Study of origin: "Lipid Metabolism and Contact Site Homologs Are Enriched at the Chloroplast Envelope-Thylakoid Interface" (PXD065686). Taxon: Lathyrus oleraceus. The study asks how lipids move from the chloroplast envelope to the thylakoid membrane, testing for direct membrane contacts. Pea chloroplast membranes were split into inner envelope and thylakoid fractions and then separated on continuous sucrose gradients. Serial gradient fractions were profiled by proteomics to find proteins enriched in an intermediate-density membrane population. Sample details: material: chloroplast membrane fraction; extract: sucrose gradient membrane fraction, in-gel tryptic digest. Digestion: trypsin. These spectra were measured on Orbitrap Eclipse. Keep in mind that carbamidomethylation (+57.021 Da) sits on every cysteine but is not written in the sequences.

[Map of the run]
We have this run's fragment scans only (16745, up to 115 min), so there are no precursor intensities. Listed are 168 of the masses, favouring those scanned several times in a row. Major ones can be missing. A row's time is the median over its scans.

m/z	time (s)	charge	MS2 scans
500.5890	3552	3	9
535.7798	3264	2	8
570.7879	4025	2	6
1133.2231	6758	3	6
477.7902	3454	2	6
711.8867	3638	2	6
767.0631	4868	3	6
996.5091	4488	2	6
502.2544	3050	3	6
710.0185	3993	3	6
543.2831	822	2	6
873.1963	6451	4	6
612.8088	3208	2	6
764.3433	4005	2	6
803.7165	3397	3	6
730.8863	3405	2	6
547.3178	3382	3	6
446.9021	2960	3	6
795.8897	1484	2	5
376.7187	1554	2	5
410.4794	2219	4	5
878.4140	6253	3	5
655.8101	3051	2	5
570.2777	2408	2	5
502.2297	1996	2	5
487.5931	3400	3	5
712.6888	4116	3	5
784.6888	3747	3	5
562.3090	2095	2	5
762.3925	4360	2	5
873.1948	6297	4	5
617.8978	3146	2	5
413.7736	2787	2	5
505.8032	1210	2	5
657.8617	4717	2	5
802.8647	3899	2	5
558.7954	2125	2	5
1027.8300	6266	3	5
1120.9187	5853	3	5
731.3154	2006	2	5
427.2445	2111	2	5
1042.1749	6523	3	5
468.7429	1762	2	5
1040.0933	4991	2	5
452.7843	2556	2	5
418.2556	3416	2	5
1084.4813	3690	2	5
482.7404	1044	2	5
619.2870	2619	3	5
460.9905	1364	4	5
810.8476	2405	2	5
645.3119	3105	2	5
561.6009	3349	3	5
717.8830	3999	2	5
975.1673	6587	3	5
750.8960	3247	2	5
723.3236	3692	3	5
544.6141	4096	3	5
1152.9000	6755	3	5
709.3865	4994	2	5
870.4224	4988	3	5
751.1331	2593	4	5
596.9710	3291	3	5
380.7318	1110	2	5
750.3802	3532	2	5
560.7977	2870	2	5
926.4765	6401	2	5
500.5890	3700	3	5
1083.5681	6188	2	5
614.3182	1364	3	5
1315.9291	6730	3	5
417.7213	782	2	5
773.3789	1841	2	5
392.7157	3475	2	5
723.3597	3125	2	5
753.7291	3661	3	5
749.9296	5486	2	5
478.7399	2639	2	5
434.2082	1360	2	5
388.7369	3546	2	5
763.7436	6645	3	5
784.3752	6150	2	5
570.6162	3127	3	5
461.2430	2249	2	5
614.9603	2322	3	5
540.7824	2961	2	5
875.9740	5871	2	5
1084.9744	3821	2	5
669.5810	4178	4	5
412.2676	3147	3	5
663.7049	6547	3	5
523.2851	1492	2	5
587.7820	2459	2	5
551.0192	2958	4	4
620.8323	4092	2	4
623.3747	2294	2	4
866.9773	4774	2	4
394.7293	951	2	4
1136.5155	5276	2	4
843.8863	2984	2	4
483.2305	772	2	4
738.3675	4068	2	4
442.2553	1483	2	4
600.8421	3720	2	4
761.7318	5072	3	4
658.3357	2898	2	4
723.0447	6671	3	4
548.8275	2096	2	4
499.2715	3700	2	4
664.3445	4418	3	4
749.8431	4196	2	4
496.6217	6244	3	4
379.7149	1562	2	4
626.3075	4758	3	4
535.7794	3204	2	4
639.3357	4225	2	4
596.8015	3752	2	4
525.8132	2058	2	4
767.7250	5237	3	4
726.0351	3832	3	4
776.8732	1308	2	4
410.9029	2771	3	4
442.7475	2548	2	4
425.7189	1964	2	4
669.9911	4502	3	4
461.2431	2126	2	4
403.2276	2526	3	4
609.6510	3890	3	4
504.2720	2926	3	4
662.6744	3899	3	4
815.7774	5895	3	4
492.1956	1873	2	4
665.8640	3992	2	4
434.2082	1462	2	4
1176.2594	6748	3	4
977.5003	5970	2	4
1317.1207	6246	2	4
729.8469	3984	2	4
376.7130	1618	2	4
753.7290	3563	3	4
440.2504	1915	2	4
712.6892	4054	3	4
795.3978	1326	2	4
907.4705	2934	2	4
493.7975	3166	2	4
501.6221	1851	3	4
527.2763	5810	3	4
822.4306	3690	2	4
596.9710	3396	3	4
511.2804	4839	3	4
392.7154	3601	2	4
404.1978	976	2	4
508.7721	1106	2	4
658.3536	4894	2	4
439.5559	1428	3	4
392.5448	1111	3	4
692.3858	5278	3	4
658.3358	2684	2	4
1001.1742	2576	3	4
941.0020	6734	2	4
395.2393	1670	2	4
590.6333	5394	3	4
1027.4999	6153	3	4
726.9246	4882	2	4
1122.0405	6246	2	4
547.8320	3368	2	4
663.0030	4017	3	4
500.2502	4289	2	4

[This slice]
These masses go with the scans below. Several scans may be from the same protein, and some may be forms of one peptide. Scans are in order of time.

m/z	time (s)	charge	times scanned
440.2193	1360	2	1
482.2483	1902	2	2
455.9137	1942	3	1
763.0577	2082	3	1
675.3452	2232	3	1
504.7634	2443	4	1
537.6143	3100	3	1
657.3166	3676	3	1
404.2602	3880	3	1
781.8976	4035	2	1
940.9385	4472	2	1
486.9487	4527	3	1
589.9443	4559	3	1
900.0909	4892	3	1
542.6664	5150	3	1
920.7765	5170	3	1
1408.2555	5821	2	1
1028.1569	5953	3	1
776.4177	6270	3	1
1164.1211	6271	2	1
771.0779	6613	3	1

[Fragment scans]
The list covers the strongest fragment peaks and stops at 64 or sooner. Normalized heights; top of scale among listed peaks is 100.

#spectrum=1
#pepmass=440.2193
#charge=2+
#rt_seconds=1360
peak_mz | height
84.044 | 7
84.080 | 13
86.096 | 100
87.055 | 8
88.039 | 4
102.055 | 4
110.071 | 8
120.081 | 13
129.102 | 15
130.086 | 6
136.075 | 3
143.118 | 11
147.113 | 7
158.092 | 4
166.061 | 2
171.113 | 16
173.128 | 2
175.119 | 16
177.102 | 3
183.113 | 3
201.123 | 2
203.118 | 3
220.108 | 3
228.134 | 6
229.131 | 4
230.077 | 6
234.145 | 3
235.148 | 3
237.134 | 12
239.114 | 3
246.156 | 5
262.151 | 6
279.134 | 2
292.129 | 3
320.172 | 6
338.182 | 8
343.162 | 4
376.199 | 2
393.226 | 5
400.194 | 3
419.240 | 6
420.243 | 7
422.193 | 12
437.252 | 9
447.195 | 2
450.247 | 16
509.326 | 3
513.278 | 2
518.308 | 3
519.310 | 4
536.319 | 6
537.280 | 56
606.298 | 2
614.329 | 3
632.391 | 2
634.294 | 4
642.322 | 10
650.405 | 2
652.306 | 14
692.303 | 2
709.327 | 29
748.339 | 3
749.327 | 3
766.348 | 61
Peak annotations:
- 175.119: y1 +R
- 246.156: y2 +A
- 393.226: y3 +F
- 450.247: y4 +G
- 537.280: y5 +S
- 652.306: y6 +N(deam)
- 709.327: y7 +G
- 766.348: y8 +G
- 171.113: b2 +LG
- 228.134: b3 +G
- 343.162: b4 +N(deam)
- 158.092: y1-NH3
- 229.131: y2-NH3
- 376.199: y3-NH3
- 692.303: y7-NH3
- 748.339: y8-H2O
- 749.327: y8-NH3
- 143.118: a2
- 230.077: GGN(deam) internal
- 292.129: SGF internal
- 86.096: immonium L/I
- 120.081: immonium F
Match: LGGN(deam)SGFAR [99%]

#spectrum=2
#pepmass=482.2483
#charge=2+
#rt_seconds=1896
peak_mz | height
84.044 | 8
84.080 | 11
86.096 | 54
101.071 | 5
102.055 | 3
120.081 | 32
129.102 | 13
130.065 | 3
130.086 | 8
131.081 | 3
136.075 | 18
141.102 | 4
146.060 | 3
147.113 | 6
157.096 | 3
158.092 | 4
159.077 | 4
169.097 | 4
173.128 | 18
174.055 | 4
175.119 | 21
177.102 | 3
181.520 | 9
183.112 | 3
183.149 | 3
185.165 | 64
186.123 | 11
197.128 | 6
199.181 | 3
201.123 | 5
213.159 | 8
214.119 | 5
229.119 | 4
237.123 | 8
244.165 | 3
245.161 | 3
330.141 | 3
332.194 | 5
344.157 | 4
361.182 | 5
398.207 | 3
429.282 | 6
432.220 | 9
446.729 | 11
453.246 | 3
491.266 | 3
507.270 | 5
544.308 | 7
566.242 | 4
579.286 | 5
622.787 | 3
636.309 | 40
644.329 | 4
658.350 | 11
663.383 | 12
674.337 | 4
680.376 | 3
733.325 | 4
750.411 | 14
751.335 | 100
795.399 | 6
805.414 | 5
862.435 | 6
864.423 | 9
Peak annotations:
- 175.119: y1 +R
- 361.182: y3 +GE
- 432.220: y4 +A
- 579.286: y5 +F
- 636.309: y6 +G
- 751.335: y7 +D
- 864.423: y8 +I
- 213.159: b2 +VI
- 158.092: y1-NH3
- 344.157: y3-NH3
- 733.325: y7-H2O
- 185.165: a2
- 201.123: ID-CO internal
- 229.119: ID internal
- 84.044: immonium E-H2O
- 86.096: immonium L/I
- 102.055: immonium E
- 120.081: immonium F
Match: VIDGFAGER [99%]

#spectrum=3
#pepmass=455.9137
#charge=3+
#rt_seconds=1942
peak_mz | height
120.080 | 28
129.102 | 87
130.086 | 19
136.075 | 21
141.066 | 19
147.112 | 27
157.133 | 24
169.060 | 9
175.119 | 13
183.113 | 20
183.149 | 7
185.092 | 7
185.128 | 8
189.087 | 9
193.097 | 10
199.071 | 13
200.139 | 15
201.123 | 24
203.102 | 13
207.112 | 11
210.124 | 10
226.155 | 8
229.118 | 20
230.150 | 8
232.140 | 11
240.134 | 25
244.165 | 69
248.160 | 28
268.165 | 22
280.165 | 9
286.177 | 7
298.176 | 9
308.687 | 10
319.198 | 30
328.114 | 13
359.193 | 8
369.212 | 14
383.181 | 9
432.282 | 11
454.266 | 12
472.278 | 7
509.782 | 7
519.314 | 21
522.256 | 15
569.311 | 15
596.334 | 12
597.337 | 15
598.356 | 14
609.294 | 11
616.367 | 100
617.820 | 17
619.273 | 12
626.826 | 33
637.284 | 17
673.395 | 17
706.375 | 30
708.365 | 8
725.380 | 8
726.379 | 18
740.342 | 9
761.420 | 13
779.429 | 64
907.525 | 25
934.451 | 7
Peak annotations:
- 147.112: y1 +K
- 248.160: y2 +T
- 319.198: y3 +A
- 432.282: y4 +I
- 519.314: y5 +S
- 616.367: y6 +P
- 308.687: y6^2
- 779.429: y7 +Y
- 907.525: y8 +K
- 454.266: y8^2
- 569.311: y10^2 +TE
- 626.826: y11^2 +D
- 229.118: b2 +ID
- 934.451: b8
- 129.102: y1-H2O
- 130.086: y1-NH3
- 230.150: y2-H2O
- 598.356: y6-H2O
- 761.420: y7-H2O
- 509.782: y9-H2O^2
- 617.820: y11-H2O^2
- 201.123: a2
- 157.133: IA-CO internal
- 185.092: PS internal
- 185.128: IA internal
- 268.165: IAT-H2O internal
- 280.165: PSI-H2O internal
- 286.177: IAT internal
- 298.176: PSI internal
- 359.193: TEK internal
- 369.212: PSIA internal
- 522.256: TEKY internal
- 136.075: immonium Y
Match: IDTEKYPSIATK [99%]

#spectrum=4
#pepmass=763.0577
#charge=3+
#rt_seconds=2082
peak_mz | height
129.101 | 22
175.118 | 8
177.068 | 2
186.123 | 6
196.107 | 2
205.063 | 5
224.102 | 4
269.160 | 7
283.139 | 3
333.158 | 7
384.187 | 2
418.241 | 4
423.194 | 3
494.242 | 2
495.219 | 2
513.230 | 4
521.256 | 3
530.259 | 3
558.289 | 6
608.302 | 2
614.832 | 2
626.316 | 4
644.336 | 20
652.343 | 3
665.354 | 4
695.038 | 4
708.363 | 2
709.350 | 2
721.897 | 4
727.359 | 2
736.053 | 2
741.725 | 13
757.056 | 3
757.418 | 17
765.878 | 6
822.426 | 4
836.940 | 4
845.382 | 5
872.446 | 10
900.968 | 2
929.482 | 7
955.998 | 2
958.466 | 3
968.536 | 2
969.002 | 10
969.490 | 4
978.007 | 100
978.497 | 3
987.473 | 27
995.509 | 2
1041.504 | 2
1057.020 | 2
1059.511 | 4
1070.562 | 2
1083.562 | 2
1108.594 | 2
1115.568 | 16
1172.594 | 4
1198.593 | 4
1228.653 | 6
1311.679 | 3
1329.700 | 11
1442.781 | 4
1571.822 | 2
Peak annotations:
- 175.118: y1 +R
- 418.241: y3 +KD
- 644.336: y5 +PE
- 757.418: y6 +L
- 872.446: y7 +D
- 987.473: y8 +D
- 494.242: y8^2
- 1115.568: y9 +K
- 558.289: y9^2
- 1228.653: y10 +L
- 614.832: y10^2
- 1329.700: y11 +T
- 665.354: y11^2
- 1442.781: y12 +I
- 721.897: y12^2
- 1571.822: y13 +E
- 836.940: y14^2 +T
- 900.968: y15^2 +Q
- 929.482: y16^2 +G
- 978.007: y17^2 +P
- 652.343: y17^3
- 695.038: y18^3 +K
- 1070.562: y19^2 +G
- 205.063: b2 +M(ox)G
- 333.158: b3 +K
- 845.382: b8
- 423.194: b8^2
- 958.466: b9 +I
- 1059.511: b10 +T
- 530.259: b10^2
- 1172.594: b11 +L
- 708.363: b13^2 +KD
- 765.878: b14^2 +D
- 822.426: b15^2 +L
- 1057.020: b19^2
- 1311.679: y11-H2O
- 969.002: y17-H2O^2
- 969.490: y17-NH3^2
- 269.160: b3-CH4SO
- 995.509: b10-CH4SO
- 1041.504: b10-H2O
- 521.256: b10-H2O^2
- 1108.594: b11-CH4SO
- 177.068: a2
- 741.725: prec-CH4SO^3
- 757.056: prec-H2O^3
- 186.123: GK internal
- 283.139: PGQ internal
- 384.187: PGQT internal
- 513.230: PGQTE internal
- 626.316: PGQTEI internal
Match: M(ox)GKPGQTEITLKDDLPEKDR [99%]

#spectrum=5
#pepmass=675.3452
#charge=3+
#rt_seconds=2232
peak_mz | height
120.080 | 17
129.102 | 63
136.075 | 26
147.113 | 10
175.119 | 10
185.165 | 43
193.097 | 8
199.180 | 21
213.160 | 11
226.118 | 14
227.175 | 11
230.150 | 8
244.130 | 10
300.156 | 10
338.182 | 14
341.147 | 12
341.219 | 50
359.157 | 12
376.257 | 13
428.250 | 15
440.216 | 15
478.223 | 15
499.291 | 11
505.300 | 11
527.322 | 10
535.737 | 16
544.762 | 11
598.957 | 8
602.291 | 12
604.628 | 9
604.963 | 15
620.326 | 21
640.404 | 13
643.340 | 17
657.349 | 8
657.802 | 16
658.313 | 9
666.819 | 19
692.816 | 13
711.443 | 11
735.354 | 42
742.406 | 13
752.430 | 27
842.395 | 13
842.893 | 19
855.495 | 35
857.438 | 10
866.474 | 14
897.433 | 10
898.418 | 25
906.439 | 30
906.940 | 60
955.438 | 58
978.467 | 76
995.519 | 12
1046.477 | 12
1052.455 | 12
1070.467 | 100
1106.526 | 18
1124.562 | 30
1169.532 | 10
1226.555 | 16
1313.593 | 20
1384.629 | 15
Peak annotations:
- 147.113: y1 +K
- 376.257: y3 +TK
- 505.300: y4 +E
- 620.326: y5 +D
- 735.354: y6 +D
- 898.418: y7 +Y
- 955.438: y8 +G
- 478.223: y8^2
- 1070.467: y9 +D
- 535.737: y9^2
- 1169.532: y10 +V
- 1226.555: y11 +G
- 1313.593: y12 +S
- 1384.629: y13 +A
- 692.816: y13^2
- 842.395: y16^2 +DAI
- 906.439: y17^2 +K
- 604.628: y17^3
- 213.160: b2 +IV
- 527.322: b5 +KDA
- 640.404: b6 +I
- 711.443: b7 +A
- 855.495: b9 +SG
- 428.250: b9^2
- 129.102: y1-H2O
- 1052.455: y9-H2O
- 897.433: y17-H2O^2
- 185.165: a2
- 230.150: TK internal
- 244.130: KD internal
- 300.156: DAI internal
- 359.157: SGVD internal
- 136.075: immonium Y
- 604.963: y17^3+i
- 842.893: y16^2+i
- 906.940: y17^2+i
Match: IVKDAIASGVDGYDDETKK [99%]

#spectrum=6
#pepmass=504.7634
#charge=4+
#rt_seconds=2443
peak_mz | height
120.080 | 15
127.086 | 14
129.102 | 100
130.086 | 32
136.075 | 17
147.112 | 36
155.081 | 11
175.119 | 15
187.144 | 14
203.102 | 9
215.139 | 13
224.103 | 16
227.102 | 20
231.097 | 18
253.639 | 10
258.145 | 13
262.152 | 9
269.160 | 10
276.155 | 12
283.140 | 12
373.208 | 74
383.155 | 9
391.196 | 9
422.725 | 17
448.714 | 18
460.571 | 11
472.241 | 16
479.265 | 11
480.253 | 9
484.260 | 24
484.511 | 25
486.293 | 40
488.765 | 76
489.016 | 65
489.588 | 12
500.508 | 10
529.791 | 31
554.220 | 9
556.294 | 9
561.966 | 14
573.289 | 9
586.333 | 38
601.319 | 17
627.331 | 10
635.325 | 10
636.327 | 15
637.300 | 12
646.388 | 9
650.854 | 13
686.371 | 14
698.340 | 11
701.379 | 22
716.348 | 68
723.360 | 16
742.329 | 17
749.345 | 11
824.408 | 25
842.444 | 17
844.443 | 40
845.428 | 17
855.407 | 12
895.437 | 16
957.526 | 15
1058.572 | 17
Relative to scan 4, this peptide measures about 271.13 Da lighter. Moved by the same mass: scan 4's y3 to 147.112 (y1 here), y5 to 373.208 (y3 here), y6 to 486.293 (y4 here), y7 to 601.319 (y5 here), y9 to 844.443 (y7 here).
Peak annotations:
- 147.112: y1 +K
- 276.155: y2 +E
- 373.208: y3 +P
- 486.293: y4 +L
- 601.319: y5 +D
- 844.443: y7 +KD
- 422.725: y7^2
- 957.526: y8 +L
- 479.265: y8^2
- 1058.572: y9 +T
- 529.791: y9^2
- 586.333: y10^2 +I
- 701.379: y12^2 +TE
- 842.444: y15^2 +PGQ
- 561.966: y15^3
- 716.348: b7
- 650.854: b12^2
- 129.102: y1-H2O
- 130.086: y1-NH3
- 258.145: y2-H2O
- 269.160: b3-CH4SO
- 488.765: prec-CH4SO^4
- 500.508: prec-NH3^4
- 127.086: PG-CO internal
- 155.081: PG internal
- 187.144: IT-CO internal
- 203.102: TE-CO internal
- 215.139: IT internal
- 227.102: PE internal
- 231.097: TE internal
- 283.140: PGQ internal
- 472.241: QTEI internal
- 489.016: prec-CH4SO^4+i
Match: M(ox)GKPGQTEITLKDDLPEK [99%]

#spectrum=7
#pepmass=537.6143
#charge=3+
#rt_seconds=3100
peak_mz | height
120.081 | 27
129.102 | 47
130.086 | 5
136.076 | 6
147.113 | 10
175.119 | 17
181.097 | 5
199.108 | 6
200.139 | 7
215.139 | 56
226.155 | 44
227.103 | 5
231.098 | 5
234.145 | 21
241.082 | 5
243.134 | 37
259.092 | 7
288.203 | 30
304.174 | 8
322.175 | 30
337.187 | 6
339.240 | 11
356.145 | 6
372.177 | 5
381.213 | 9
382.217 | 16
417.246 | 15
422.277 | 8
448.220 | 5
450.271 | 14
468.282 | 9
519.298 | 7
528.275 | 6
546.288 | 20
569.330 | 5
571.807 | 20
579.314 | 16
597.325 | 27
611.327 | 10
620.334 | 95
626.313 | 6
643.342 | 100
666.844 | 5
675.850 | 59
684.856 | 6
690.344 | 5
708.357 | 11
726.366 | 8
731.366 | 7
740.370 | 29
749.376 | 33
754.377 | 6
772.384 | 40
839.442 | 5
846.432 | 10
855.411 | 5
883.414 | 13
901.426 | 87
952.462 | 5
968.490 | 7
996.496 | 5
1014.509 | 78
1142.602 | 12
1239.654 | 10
Peak annotations:
- 175.119: y1 +R
- 288.203: y2 +I
- 417.246: y3 +E
- 546.288: y4 +E
- 643.342: y5 +P
- 322.175: y5^2
- 772.384: y6 +E
- 901.426: y7 +E
- 1014.509: y8 +I
- 1142.602: y9 +K
- 571.807: y9^2
- 1239.654: y10 +P
- 620.334: y10^2
- 684.856: y11^2 +E
- 749.376: y12^2 +E
- 243.134: b2 +IE
- 372.177: b3 +E
- 597.325: b5 +PK
- 968.490: b8 +IEE
- 528.275: y4-H2O
- 626.313: y5-NH3
- 754.377: y6-H2O
- 883.414: y7-H2O
- 996.496: y8-H2O
- 611.327: y10-H2O^2
- 675.850: y11-H2O^2
- 740.370: y12-H2O^2
- 579.314: b5-H2O
- 215.139: a2
- 569.330: a5
- 199.108: EP-CO internal
- 226.155: PK internal
- 227.103: EP internal
- 231.098: EE-CO internal
- 241.082: EE-H2O internal
- 259.092: EE internal
- 339.240: PKI internal
- 356.145: EEP internal
- 468.282: EPKI internal
Match: IEEPKIEEPEEIR [99%]

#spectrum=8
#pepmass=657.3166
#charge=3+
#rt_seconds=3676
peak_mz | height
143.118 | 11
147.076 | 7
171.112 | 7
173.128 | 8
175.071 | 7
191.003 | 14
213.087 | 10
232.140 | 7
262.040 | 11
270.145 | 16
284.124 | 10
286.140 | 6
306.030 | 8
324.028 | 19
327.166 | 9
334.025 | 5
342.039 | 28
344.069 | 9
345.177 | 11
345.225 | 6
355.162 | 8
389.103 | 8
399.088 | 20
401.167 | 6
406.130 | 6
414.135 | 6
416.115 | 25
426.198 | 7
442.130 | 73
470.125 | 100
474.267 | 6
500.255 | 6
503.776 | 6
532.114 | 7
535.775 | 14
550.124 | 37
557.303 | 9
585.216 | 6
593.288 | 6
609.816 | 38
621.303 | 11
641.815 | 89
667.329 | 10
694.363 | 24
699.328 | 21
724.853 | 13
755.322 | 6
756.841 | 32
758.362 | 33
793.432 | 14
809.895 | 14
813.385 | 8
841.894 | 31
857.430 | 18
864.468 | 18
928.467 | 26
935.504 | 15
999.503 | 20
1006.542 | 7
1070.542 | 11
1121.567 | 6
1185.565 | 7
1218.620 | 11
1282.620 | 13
Peak annotations:
- 232.140: y2 +GR
- 345.225: y3 +I
- 474.267: y4 +E
- 621.303: y5 +M(ox)
- 758.362: y6 +H
- 857.430: y7 +V
- 928.467: y8 +A
- 999.503: y9 +A
- 500.255: y9^2
- 1070.542: y10 +A
- 535.775: y10^2
- 1185.565: y11 +D
- 593.288: y11^2
- 1282.620: y12 +P
- 641.815: y12^2
- 699.328: y13^2 +D
- 756.841: y14^2 +D
- 813.385: y15^2 +L
- 841.894: y16^2 +G
- 175.071: b2 +SS
- 345.177: b4 +LG
- 557.303: y5-CH4SO
- 694.363: y6-CH4SO
- 793.432: y7-CH4SO
- 864.468: y8-CH4SO
- 935.504: y9-CH4SO
- 1006.542: y10-CH4SO
- 503.776: y10-CH4SO^2
- 1121.567: y11-CH4SO
- 1218.620: y12-CH4SO
- 609.816: y12-CH4SO^2
- 667.329: y13-CH4SO^2
- 809.895: y16-CH4SO^2
- 270.145: b3-H2O
- 327.166: b4-H2O
- 147.076: a2
- 284.124: PDA internal
- 286.140: GLD internal
- 355.162: PDAA internal
- 401.167: GLDD internal
- 426.198: PDAAA internal
Match: SSLGLDDPDAAAVHM(ox)EIGR [99%]

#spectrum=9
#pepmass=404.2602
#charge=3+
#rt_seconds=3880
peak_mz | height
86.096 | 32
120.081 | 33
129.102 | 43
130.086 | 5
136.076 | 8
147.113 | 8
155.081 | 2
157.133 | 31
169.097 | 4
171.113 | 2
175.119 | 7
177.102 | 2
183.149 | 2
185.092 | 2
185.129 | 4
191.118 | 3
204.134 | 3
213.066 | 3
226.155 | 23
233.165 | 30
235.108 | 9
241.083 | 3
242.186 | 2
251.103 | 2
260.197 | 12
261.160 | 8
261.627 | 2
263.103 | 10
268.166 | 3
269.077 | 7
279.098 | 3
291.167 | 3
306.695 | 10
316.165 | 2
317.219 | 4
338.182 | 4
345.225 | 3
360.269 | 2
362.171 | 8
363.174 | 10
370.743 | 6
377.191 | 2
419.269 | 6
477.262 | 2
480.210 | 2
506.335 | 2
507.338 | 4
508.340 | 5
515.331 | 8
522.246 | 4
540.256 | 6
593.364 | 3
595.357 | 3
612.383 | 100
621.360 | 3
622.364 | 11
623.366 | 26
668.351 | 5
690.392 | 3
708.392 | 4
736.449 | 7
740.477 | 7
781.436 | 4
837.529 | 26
Peak annotations:
- 175.119: y1 +R
- 345.225: y3 +IG
- 515.331: y5 +GI
- 612.383: y6 +P
- 306.695: y6^2
- 740.477: y7 +K
- 370.743: y7^2
- 837.529: y8 +P
- 419.269: y8^2
- 261.160: b2 +IF
- 595.357: y6-NH3
- 233.165: a2
- 155.081: PG internal
- 171.113: GI internal
- 226.155: PK internal
- 268.166: PGI internal
- 86.096: immonium L/I
- 120.081: immonium F
Match: IFIPKPGIIGR [99%]

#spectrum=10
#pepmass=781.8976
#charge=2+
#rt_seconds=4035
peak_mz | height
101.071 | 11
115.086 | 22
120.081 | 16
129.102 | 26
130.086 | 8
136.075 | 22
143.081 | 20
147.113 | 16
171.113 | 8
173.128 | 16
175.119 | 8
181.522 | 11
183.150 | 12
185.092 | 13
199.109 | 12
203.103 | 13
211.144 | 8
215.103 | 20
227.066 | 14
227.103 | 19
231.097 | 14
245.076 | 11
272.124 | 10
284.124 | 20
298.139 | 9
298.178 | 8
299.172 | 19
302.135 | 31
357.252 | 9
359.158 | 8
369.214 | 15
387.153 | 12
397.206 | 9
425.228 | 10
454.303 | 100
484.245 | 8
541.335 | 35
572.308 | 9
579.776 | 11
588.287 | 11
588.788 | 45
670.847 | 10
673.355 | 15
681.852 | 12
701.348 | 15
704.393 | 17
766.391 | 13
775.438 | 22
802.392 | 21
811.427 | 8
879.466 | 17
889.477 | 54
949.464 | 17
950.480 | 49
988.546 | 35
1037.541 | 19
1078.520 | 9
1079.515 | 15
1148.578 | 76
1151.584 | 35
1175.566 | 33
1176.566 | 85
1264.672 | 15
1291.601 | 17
Peak annotations:
- 147.113: y1 +K
- 357.252: y3 +PL
- 454.303: y4 +P
- 541.335: y5 +S
- 704.393: y6 +Y
- 775.438: y7 +A
- 889.477: y8 +N
- 988.546: y9 +V
- 1148.578: y10 +C
- 215.103: b2 +VD
- 302.135: b3 +S
- 129.102: y1-H2O
- 130.086: y1-NH3
- 284.124: b3-H2O
- 397.206: b4-H2O
- 136.075: immonium Y
Match: VDSICVNAYSPPLK [99%]

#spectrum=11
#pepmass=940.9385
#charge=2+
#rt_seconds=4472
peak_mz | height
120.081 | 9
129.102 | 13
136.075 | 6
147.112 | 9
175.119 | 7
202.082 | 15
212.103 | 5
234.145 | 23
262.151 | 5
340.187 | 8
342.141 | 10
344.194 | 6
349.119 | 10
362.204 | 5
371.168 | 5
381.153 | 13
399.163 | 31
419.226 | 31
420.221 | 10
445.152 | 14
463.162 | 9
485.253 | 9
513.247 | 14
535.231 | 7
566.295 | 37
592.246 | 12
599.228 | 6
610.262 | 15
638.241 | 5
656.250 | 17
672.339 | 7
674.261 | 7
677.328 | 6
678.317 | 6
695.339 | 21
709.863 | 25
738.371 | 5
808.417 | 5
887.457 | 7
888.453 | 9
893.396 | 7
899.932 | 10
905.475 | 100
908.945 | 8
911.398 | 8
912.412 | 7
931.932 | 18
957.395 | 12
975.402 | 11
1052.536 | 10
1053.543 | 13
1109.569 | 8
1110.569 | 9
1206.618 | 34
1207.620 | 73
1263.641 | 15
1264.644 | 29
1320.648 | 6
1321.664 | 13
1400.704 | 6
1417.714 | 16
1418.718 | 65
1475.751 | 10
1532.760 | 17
Peak annotations: nothing assigned
Match: not identified

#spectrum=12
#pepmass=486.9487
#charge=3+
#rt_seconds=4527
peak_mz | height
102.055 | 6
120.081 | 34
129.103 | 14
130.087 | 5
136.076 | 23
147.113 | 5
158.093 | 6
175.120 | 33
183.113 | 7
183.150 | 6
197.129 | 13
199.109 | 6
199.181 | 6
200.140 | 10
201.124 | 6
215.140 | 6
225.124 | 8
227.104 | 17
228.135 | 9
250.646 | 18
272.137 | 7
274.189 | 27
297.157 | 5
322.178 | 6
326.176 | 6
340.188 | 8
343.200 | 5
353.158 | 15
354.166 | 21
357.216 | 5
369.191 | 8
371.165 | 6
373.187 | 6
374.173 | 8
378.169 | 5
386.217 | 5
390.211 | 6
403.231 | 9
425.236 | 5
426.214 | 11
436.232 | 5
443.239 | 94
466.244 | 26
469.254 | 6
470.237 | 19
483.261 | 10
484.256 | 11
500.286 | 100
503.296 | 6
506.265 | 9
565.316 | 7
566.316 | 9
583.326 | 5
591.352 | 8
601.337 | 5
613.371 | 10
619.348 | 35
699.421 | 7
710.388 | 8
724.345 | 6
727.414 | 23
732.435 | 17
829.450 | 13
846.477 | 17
Peak annotations:
- 175.120: y1 +R
- 274.189: y2 +V
- 403.231: y3 +E
- 500.286: y4 +P
- 250.646: y4^2
- 613.371: y5 +L
- 727.414: y6 +N
- 343.200: b3 +KDV
- 506.265: b4 +Y
- 619.348: b5 +L
- 732.435: b6 +L
- 846.477: b7 +N
- 158.093: y1-NH3
- 483.261: y4-NH3
- 710.388: y6-NH3
- 227.104: b2-NH3
- 326.176: b3-NH3
- 601.337: b5-H2O
- 829.450: b7-NH3
- 591.352: a5
- 200.140: LN-CO internal
- 228.135: LN internal
- 322.178: LPE-H2O internal
- 340.188: LPE internal
- 378.169: DVY internal
- 102.055: immonium E
- 136.076: immonium Y
Match: KDVYLLNLPEVR [99%]

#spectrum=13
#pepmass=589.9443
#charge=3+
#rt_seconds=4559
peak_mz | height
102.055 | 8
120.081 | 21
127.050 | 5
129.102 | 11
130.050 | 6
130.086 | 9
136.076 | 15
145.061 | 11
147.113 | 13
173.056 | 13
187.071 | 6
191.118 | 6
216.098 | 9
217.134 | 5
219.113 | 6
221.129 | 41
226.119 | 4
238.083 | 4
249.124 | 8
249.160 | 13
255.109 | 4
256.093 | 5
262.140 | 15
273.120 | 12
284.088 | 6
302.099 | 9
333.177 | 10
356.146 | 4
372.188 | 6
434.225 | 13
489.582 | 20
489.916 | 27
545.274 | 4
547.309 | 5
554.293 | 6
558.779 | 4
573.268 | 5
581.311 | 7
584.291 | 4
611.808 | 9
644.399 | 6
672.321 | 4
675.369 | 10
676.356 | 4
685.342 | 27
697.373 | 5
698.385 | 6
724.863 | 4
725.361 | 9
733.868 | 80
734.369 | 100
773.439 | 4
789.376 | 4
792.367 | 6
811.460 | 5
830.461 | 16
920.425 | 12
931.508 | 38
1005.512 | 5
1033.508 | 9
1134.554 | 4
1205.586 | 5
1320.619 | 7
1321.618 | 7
Peak annotations:
- 147.113: y1 +K
- 262.140: y2 +D
- 333.177: y3 +A
- 434.225: y4 +T
- 547.309: y5 +L
- 675.369: y7 +GA
- 554.293: y10^2 +RFE
- 611.808: y11^2 +D
- 685.342: y12^2 +F
- 733.868: y13^2 +P
- 489.582: y13^3
- 173.056: b2 +DG
- 302.099: b3 +E
- 129.102: y1-H2O
- 130.086: y1-NH3
- 1205.586: y11-NH3
- 724.863: y13-H2O^2
- 725.361: y13-NH3^2
- 284.088: b3-H2O
- 145.061: a2
- 792.367: PFDRFE internal
- 102.055: immonium E
- 120.081: immonium F
- 489.916: y13^3+i
- 734.369: y13^2+i
Match: DGEPFDRFEGALTADK [99%]

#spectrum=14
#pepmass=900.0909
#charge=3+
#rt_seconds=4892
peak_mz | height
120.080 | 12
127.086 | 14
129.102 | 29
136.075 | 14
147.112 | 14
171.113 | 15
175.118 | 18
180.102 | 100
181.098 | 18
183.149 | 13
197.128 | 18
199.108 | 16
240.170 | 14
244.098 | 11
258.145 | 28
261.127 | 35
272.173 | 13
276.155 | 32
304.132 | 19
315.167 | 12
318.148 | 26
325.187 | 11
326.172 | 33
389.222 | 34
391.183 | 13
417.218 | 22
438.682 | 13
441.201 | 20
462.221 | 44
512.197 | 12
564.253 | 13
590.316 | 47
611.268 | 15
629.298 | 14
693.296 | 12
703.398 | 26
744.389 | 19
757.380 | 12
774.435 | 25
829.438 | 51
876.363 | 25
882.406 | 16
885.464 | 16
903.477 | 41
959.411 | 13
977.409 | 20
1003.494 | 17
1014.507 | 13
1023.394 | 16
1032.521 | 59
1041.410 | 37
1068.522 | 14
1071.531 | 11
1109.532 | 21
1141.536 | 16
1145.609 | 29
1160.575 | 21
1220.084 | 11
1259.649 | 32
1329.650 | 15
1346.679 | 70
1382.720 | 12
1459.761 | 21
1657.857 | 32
Peak annotations: nothing assigned
Match: unknown

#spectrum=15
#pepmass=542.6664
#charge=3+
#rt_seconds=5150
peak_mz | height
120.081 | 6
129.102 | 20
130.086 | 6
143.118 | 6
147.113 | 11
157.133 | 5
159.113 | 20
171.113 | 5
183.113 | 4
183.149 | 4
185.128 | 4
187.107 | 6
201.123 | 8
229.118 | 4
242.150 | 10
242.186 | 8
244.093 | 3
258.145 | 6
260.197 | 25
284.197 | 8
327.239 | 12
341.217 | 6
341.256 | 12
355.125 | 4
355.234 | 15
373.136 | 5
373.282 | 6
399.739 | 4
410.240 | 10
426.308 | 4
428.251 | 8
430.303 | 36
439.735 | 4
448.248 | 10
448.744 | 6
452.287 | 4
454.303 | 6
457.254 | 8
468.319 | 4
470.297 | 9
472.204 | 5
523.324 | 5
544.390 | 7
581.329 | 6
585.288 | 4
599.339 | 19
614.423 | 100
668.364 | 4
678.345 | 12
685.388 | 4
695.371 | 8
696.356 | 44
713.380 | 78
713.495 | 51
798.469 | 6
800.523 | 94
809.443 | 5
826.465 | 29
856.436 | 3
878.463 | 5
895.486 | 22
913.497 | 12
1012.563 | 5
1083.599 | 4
Peak annotations:
- 147.113: y1 +K
- 260.197: y2 +L
- 373.282: y3 +I
- 430.303: y4 +G
- 614.423: y6 +AL
- 713.495: y7 +V
- 800.523: y8 +S
- 242.186: b2 +KL
- 341.256: b3 +V
- 470.297: b4 +E
- 599.339: b5 +E
- 713.380: b6 +N
- 826.465: b7 +I
- 913.497: b8 +S
- 457.254: b8^2
- 1012.563: b9 +V
- 1083.599: b10 +A
- 129.102: y1-H2O
- 130.086: y1-NH3
- 452.287: b4-H2O
- 581.329: b5-H2O
- 695.371: b6-H2O
- 696.356: b6-NH3
- 809.443: b7-NH3
- 895.486: b8-H2O
- 448.248: b8-H2O^2
- 448.744: b8-NH3^2
- 685.388: a6
- 798.469: a7
- 143.118: VA-CO internal
- 157.133: AL-CO internal
- 159.113: SV-CO internal
- 171.113: VA internal
- 183.113: IS-H2O internal
- 185.128: AL internal
- 187.107: SV internal
- 201.123: IS internal
- 229.118: VE internal
- 242.150: ALG internal
- 244.093: EN internal
- 258.145: SVA internal
- 284.197: VAL internal
- 341.217: VALG internal
- 355.125: EEN-H2O internal
- 355.234: ALGI internal
- 373.136: EEN internal
- 472.204: VEEN internal
Match: KLVEENISVALGILK [99%]

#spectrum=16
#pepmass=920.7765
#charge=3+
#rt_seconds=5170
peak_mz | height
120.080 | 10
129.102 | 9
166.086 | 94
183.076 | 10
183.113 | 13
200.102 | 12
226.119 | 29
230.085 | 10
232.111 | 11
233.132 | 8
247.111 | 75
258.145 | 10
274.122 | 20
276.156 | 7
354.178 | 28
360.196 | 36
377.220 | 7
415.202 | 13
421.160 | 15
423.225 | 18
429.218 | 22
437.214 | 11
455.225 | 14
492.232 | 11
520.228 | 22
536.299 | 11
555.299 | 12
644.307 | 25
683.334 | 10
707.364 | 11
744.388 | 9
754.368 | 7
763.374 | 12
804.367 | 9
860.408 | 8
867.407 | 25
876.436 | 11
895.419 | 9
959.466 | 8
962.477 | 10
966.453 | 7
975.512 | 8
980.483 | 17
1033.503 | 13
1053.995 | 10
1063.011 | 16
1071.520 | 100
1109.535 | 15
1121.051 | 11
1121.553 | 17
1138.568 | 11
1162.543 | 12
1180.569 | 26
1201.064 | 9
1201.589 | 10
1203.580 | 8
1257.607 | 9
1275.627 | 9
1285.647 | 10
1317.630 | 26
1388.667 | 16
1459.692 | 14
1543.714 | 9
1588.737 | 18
Peak annotations:
- 276.156: y2 +EK
- 423.225: y3 +F
- 707.364: y6 +GNL
- 867.407: y7 +C
- 980.483: y8 +I
- 1109.535: y9 +E
- 1180.569: y10 +A
- 1317.630: y11 +H
- 1388.667: y12 +A
- 1459.692: y13 +A
- 1588.737: y14 +E
- 1071.520: y19^2
- 1121.051: y20^2 +V
- 1201.064: y21^2 +C
- 1257.607: y22^2 +L
- 247.111: b2 +VM(ox)
- 360.196: b3 +L
- 520.228: b4 +C
- 129.102: y1-H2O
- 258.145: y2-H2O
- 962.477: y8-H2O
- 1162.543: y10-H2O
- 1063.011: y19-NH3^2
- 183.113: b2-CH4SO
- 555.299: b5-CH4SO
- 492.232: a4
- 226.119: PQ internal
- 274.122: LC internal
- 354.178: PQQ internal
- 421.160: M(ox)LC internal
- 455.225: PQQT internal
- 683.334: PQQTVE internal
- 120.080: immonium F
- 1121.553: y20^2+i
Match: VM(ox)LCVPQQTVEAAHAEICGNLFEK [99%]

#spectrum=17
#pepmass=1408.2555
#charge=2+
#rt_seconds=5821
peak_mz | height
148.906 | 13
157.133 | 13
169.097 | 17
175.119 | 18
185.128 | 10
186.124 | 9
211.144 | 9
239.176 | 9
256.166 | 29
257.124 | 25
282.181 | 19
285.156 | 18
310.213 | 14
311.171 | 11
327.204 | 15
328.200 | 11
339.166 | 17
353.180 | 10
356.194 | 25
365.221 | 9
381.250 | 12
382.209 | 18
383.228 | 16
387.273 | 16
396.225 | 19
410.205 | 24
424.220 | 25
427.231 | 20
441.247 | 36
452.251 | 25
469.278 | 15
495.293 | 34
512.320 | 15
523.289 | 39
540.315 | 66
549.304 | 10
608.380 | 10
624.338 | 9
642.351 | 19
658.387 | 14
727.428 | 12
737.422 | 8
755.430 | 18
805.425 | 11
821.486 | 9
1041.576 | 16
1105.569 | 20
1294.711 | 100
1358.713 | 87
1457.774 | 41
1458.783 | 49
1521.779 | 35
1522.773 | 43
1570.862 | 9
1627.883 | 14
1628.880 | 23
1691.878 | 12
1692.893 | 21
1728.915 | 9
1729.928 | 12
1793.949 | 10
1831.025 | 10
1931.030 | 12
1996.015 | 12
Peak annotations:
- 175.119: y1 +R
- 387.273: y3 +LV
- 658.387: y6 +AAE
- 805.425: y7 +M(ox)
- 1105.569: y10 +SNV
- 1358.713: y13 +PGV
- 1521.779: y14 +Y
- 1691.878: y16 +GI
- 185.128: b2 +AL
- 256.166: b3 +A
- 327.204: b4 +A
- 441.247: b5 +N
- 540.315: b6 +V
- 821.486: b9 +PAI
- 1041.576: y10-CH4SO
- 1294.711: y13-CH4SO
- 1457.774: y14-CH4SO
- 1570.862: y15-CH4SO
- 1627.883: y16-CH4SO
- 1931.030: y19-CH4SO
- 424.220: b5-NH3
- 523.289: b6-NH3
- 157.133: a2
- 512.320: a6
- 169.097: PA internal
- 257.124: AAN internal
- 282.181: PAI internal
- 285.156: ANV internal
- 311.171: NVP internal
- 356.194: AANV internal
- 381.250: VPAI internal
- 382.209: ANVP internal
- 383.228: PAIT internal
- 1458.783: y14-CH4SO+i
- 1522.773: y14+i
- 1628.880: y16-CH4SO+i
- 1692.893: y16+i
Match: ALAANVPAITTTGIYPGVSNVM(ox)AAELVR [99%]

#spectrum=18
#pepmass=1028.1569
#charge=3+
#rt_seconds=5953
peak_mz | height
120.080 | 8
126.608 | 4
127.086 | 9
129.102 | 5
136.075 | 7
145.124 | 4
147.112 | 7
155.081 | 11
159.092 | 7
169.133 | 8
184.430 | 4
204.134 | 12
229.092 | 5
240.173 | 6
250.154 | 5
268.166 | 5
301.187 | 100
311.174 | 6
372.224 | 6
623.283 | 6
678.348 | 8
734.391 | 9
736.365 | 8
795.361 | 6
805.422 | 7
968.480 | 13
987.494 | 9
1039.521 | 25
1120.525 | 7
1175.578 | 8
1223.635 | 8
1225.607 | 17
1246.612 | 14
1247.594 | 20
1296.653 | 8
Peak annotations: nothing assigned
Match: unknown

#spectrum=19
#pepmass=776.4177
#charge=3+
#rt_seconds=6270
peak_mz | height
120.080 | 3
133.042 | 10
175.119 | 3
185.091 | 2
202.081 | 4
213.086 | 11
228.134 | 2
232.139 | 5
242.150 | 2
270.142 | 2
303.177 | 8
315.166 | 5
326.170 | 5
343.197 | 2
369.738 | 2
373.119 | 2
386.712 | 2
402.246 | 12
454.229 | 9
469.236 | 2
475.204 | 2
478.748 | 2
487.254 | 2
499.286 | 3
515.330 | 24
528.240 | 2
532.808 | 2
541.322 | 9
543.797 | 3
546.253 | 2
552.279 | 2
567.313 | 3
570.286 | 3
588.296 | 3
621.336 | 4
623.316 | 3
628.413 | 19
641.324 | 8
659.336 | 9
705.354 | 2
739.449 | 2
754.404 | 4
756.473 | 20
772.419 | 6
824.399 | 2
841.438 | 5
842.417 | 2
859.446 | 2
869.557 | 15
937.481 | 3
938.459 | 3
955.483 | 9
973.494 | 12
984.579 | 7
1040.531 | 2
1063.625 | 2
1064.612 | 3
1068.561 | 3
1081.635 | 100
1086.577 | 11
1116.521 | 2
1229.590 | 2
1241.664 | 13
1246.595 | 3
Peak annotations:
- 175.119: y1 +R
- 232.139: y2 +G
- 303.177: y3 +A
- 402.246: y4 +V
- 515.330: y5 +I
- 628.413: y6 +I
- 756.473: y7 +Q
- 869.557: y8 +L
- 984.579: y9 +D
- 1081.635: y10 +P
- 541.322: y10^2
- 1241.664: y11 +C
- 621.336: y11^2
- 228.134: b3 +IGG
- 315.166: b4 +S
- 487.254: b6 +TA
- 588.296: b7 +T
- 659.336: b8 +A
- 772.419: b9 +L
- 859.446: b10 +S
- 973.494: b11 +N
- 1086.577: b12 +L
- 739.449: y7-NH3
- 1063.625: y10-H2O
- 1064.612: y10-NH3
- 532.808: y10-NH3^2
- 469.236: b6-H2O
- 570.286: b7-H2O
- 641.324: b8-H2O
- 754.404: b9-H2O
- 841.438: b10-H2O
- 955.483: b11-H2O
- 1068.561: b12-H2O
- 1229.590: b13-NH3
- 185.091: PD-CO internal
- 202.081: SN internal
- 213.086: PD internal
- 242.150: LQ internal
- 326.170: PDL internal
- 373.119: CPD internal
- 454.229: PDLQ internal
- 567.313: PDLQI internal
- 133.042: immonium C(cam)
Match: IGGSTATALSNLCPDLQIIVAGR [99%]

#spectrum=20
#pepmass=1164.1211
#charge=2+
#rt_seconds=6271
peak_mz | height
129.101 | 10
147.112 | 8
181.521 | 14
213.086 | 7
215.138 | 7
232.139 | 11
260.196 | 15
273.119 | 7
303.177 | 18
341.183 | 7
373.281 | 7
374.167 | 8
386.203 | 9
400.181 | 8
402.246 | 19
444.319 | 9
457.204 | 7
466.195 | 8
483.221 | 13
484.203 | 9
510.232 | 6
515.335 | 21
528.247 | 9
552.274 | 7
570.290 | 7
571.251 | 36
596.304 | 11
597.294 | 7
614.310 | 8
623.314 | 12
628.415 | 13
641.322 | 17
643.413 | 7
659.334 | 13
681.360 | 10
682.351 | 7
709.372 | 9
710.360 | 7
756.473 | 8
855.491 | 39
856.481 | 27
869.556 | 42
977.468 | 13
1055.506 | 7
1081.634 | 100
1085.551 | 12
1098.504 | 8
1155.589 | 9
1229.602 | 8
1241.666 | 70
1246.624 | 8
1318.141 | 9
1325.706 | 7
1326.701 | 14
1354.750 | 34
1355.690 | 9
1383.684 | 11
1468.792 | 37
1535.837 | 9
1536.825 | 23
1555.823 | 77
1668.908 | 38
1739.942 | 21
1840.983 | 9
The same neutral mass as scan 19, in a different charge state and at about the same time. The peaks in common include scan 19's y3, y4, y5, y6, y7, y8, y10 and y11.
Peak annotations:
- 232.139: y2 +GR
- 303.177: y3 +A
- 402.246: y4 +V
- 515.335: y5 +I
- 628.415: y6 +I
- 756.473: y7 +Q
- 869.556: y8 +L
- 1081.634: y10 +PD
- 1241.666: y11 +C
- 1354.750: y12 +L
- 1468.792: y13 +N
- 1555.823: y14 +S
- 1668.908: y15 +L
- 1739.942: y16 +A
- 1840.983: y17 +T
- 659.334: b8
- 570.290: b7-H2O
- 641.322: b8-H2O
- 213.086: PD internal
- 386.203: ALSN internal
Match: IGGSTATALSNLCPDLQIIVAGR [99%]

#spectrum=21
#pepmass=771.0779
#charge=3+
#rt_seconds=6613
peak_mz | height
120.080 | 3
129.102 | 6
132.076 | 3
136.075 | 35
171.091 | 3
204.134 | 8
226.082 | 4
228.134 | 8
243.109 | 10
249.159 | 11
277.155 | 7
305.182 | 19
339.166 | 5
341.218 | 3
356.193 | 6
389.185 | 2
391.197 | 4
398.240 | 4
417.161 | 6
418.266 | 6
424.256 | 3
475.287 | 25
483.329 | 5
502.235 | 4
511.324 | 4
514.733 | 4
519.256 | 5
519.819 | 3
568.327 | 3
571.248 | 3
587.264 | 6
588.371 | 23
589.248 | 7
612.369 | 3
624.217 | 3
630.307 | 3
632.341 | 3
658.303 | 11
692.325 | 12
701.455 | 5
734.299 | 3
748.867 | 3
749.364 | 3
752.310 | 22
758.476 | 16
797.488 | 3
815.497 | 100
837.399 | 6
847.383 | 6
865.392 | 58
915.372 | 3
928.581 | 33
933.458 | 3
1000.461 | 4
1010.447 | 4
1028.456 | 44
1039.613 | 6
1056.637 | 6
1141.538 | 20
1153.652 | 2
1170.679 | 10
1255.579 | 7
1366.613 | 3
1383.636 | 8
Peak annotations:
- 204.134: y2 +GK
- 305.182: y3 +T
- 418.266: y4 +L
- 475.287: y5 +G
- 588.371: y6 +L
- 701.455: y7 +I
- 758.476: y8 +G
- 815.497: y9 +G
- 928.581: y10 +L
- 1056.637: y11 +Q
- 1170.679: y12 +N
- 589.248: b5
- 752.310: b6 +Y
- 865.392: b7 +I
- 1028.456: b8 +Y
- 514.733: b8^2
- 1141.538: b9 +L
- 1255.579: b10 +N
- 1383.636: b11 +Q
- 692.325: b11^2
- 748.867: b12^2 +L
- 129.102: y1-H2O
- 797.488: y9-H2O
- 1039.613: y11-NH3
- 519.819: y11-H2O^2
- 1153.652: y12-NH3
- 734.299: b6-H2O
- 847.383: b7-H2O
- 1010.447: b8-H2O
- 1366.613: b11-NH3
- 837.399: a7
- 1000.461: a8
- 228.134: LN internal
- 243.109: NQ internal
- 249.159: YI-CO internal
- 277.155: YI internal
- 341.218: LGGI internal
- 356.193: LNQ internal
- 391.197: YLN internal
- 519.256: YLNQ internal
- 136.075: immonium Y
- 749.364: b12^2+i
Match: KDDTEYIYLNQLGGILGLTGK [99%]

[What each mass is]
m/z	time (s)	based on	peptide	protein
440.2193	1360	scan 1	LGGN(deam)SGFAR	Saccharopine dehydrogenase NADP binding domain-containing protein (A0A9D4VRV3)
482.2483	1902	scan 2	VIDGFAGER	Saccharopine dehydrogenase NADP binding domain-containing protein (A0A9D4VRV3)
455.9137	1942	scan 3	IDTEKYPSIATK	Thioredoxin domain-containing protein (A0A9D4WDL6)
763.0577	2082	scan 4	M(ox)GKPGQTEITLKDDLPEKDR	a variant or close relative of TIC110
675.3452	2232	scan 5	IVKDAIASGVDGYDDETKK	TIC110
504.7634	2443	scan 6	M(ox)GKPGQTEITLKDDLPEK	a variant or close relative of TIC110
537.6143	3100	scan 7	IEEPKIEEPEEIR	TIC110
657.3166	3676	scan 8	SSLGLDDPDAAAVHM(ox)EIGR	TIC110
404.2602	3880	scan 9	IFIPKPGIIGR	Inactive ATP-dependent zinc metalloprotease FTSHI 2 (A0A9D5APW6)
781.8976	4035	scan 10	VDSICVNAYSPPLK	Inactive ATP-dependent zinc metalloprotease FTSHI 2 (A0A9D5APW6)
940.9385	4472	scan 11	not assigned	-
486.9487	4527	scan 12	KDVYLLNLPEVR	Saccharopine dehydrogenase NADP binding domain-containing protein (A0A9D4VRV3)
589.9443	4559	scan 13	DGEPFDRFEGALTADK	Thioredoxin domain-containing protein (A0A9D4WDL6)
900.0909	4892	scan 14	not assigned	-
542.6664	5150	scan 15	KLVEENISVALGILK	TIC110
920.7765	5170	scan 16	VM(ox)LCVPQQTVEAAHAEICGNLFEK	TIC110
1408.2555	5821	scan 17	ALAANVPAITTTGIYPGVSNVM(ox)AAELVR	Saccharopine dehydrogenase NADP binding domain-containing protein (A0A9D4VRV3)
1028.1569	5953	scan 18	not assigned	-
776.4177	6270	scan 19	IGGSTATALSNLCPDLQIIVAGR	Saccharopine dehydrogenase NADP binding domain-containing protein (A0A9D4VRV3)
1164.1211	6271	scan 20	IGGSTATALSNLCPDLQIIVAGR	Saccharopine dehydrogenase NADP binding domain-containing protein (A0A9D4VRV3)
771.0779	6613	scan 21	KDDTEYIYLNQLGGILGLTGK	TIC110

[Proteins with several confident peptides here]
- Scans 1, 2, 12, 17, 19 and 20: 5 peptides of Saccharopine dehydrogenase NADP binding domain-containing protein (KIW84_074118, A0A9D4VRV3). These scans cover residues 43-65, 77-85, 150-177, 281-292 and 349-357 of its 455 residues.
- Scans 3 and 13: 2 peptides of Thioredoxin domain-containing protein (KIW84_065177, A0A9D4WDL6). These scans cover residues 144-155 and 169-184 of its 197 residues.
- Scans 4, 5, 6, 7, 8, 15, 16 and 21: 8 peptides of Protein TIC110, chloroplastic (TIC110, O24303) or of its close relatives.
- Scans 9 and 10: 2 peptides of Inactive ATP-dependent zinc metalloprotease FTSHI 2 (KIW84_058165, A0A9D5APW6). These scans cover residues 187-200 and 590-600 of its 888 residues.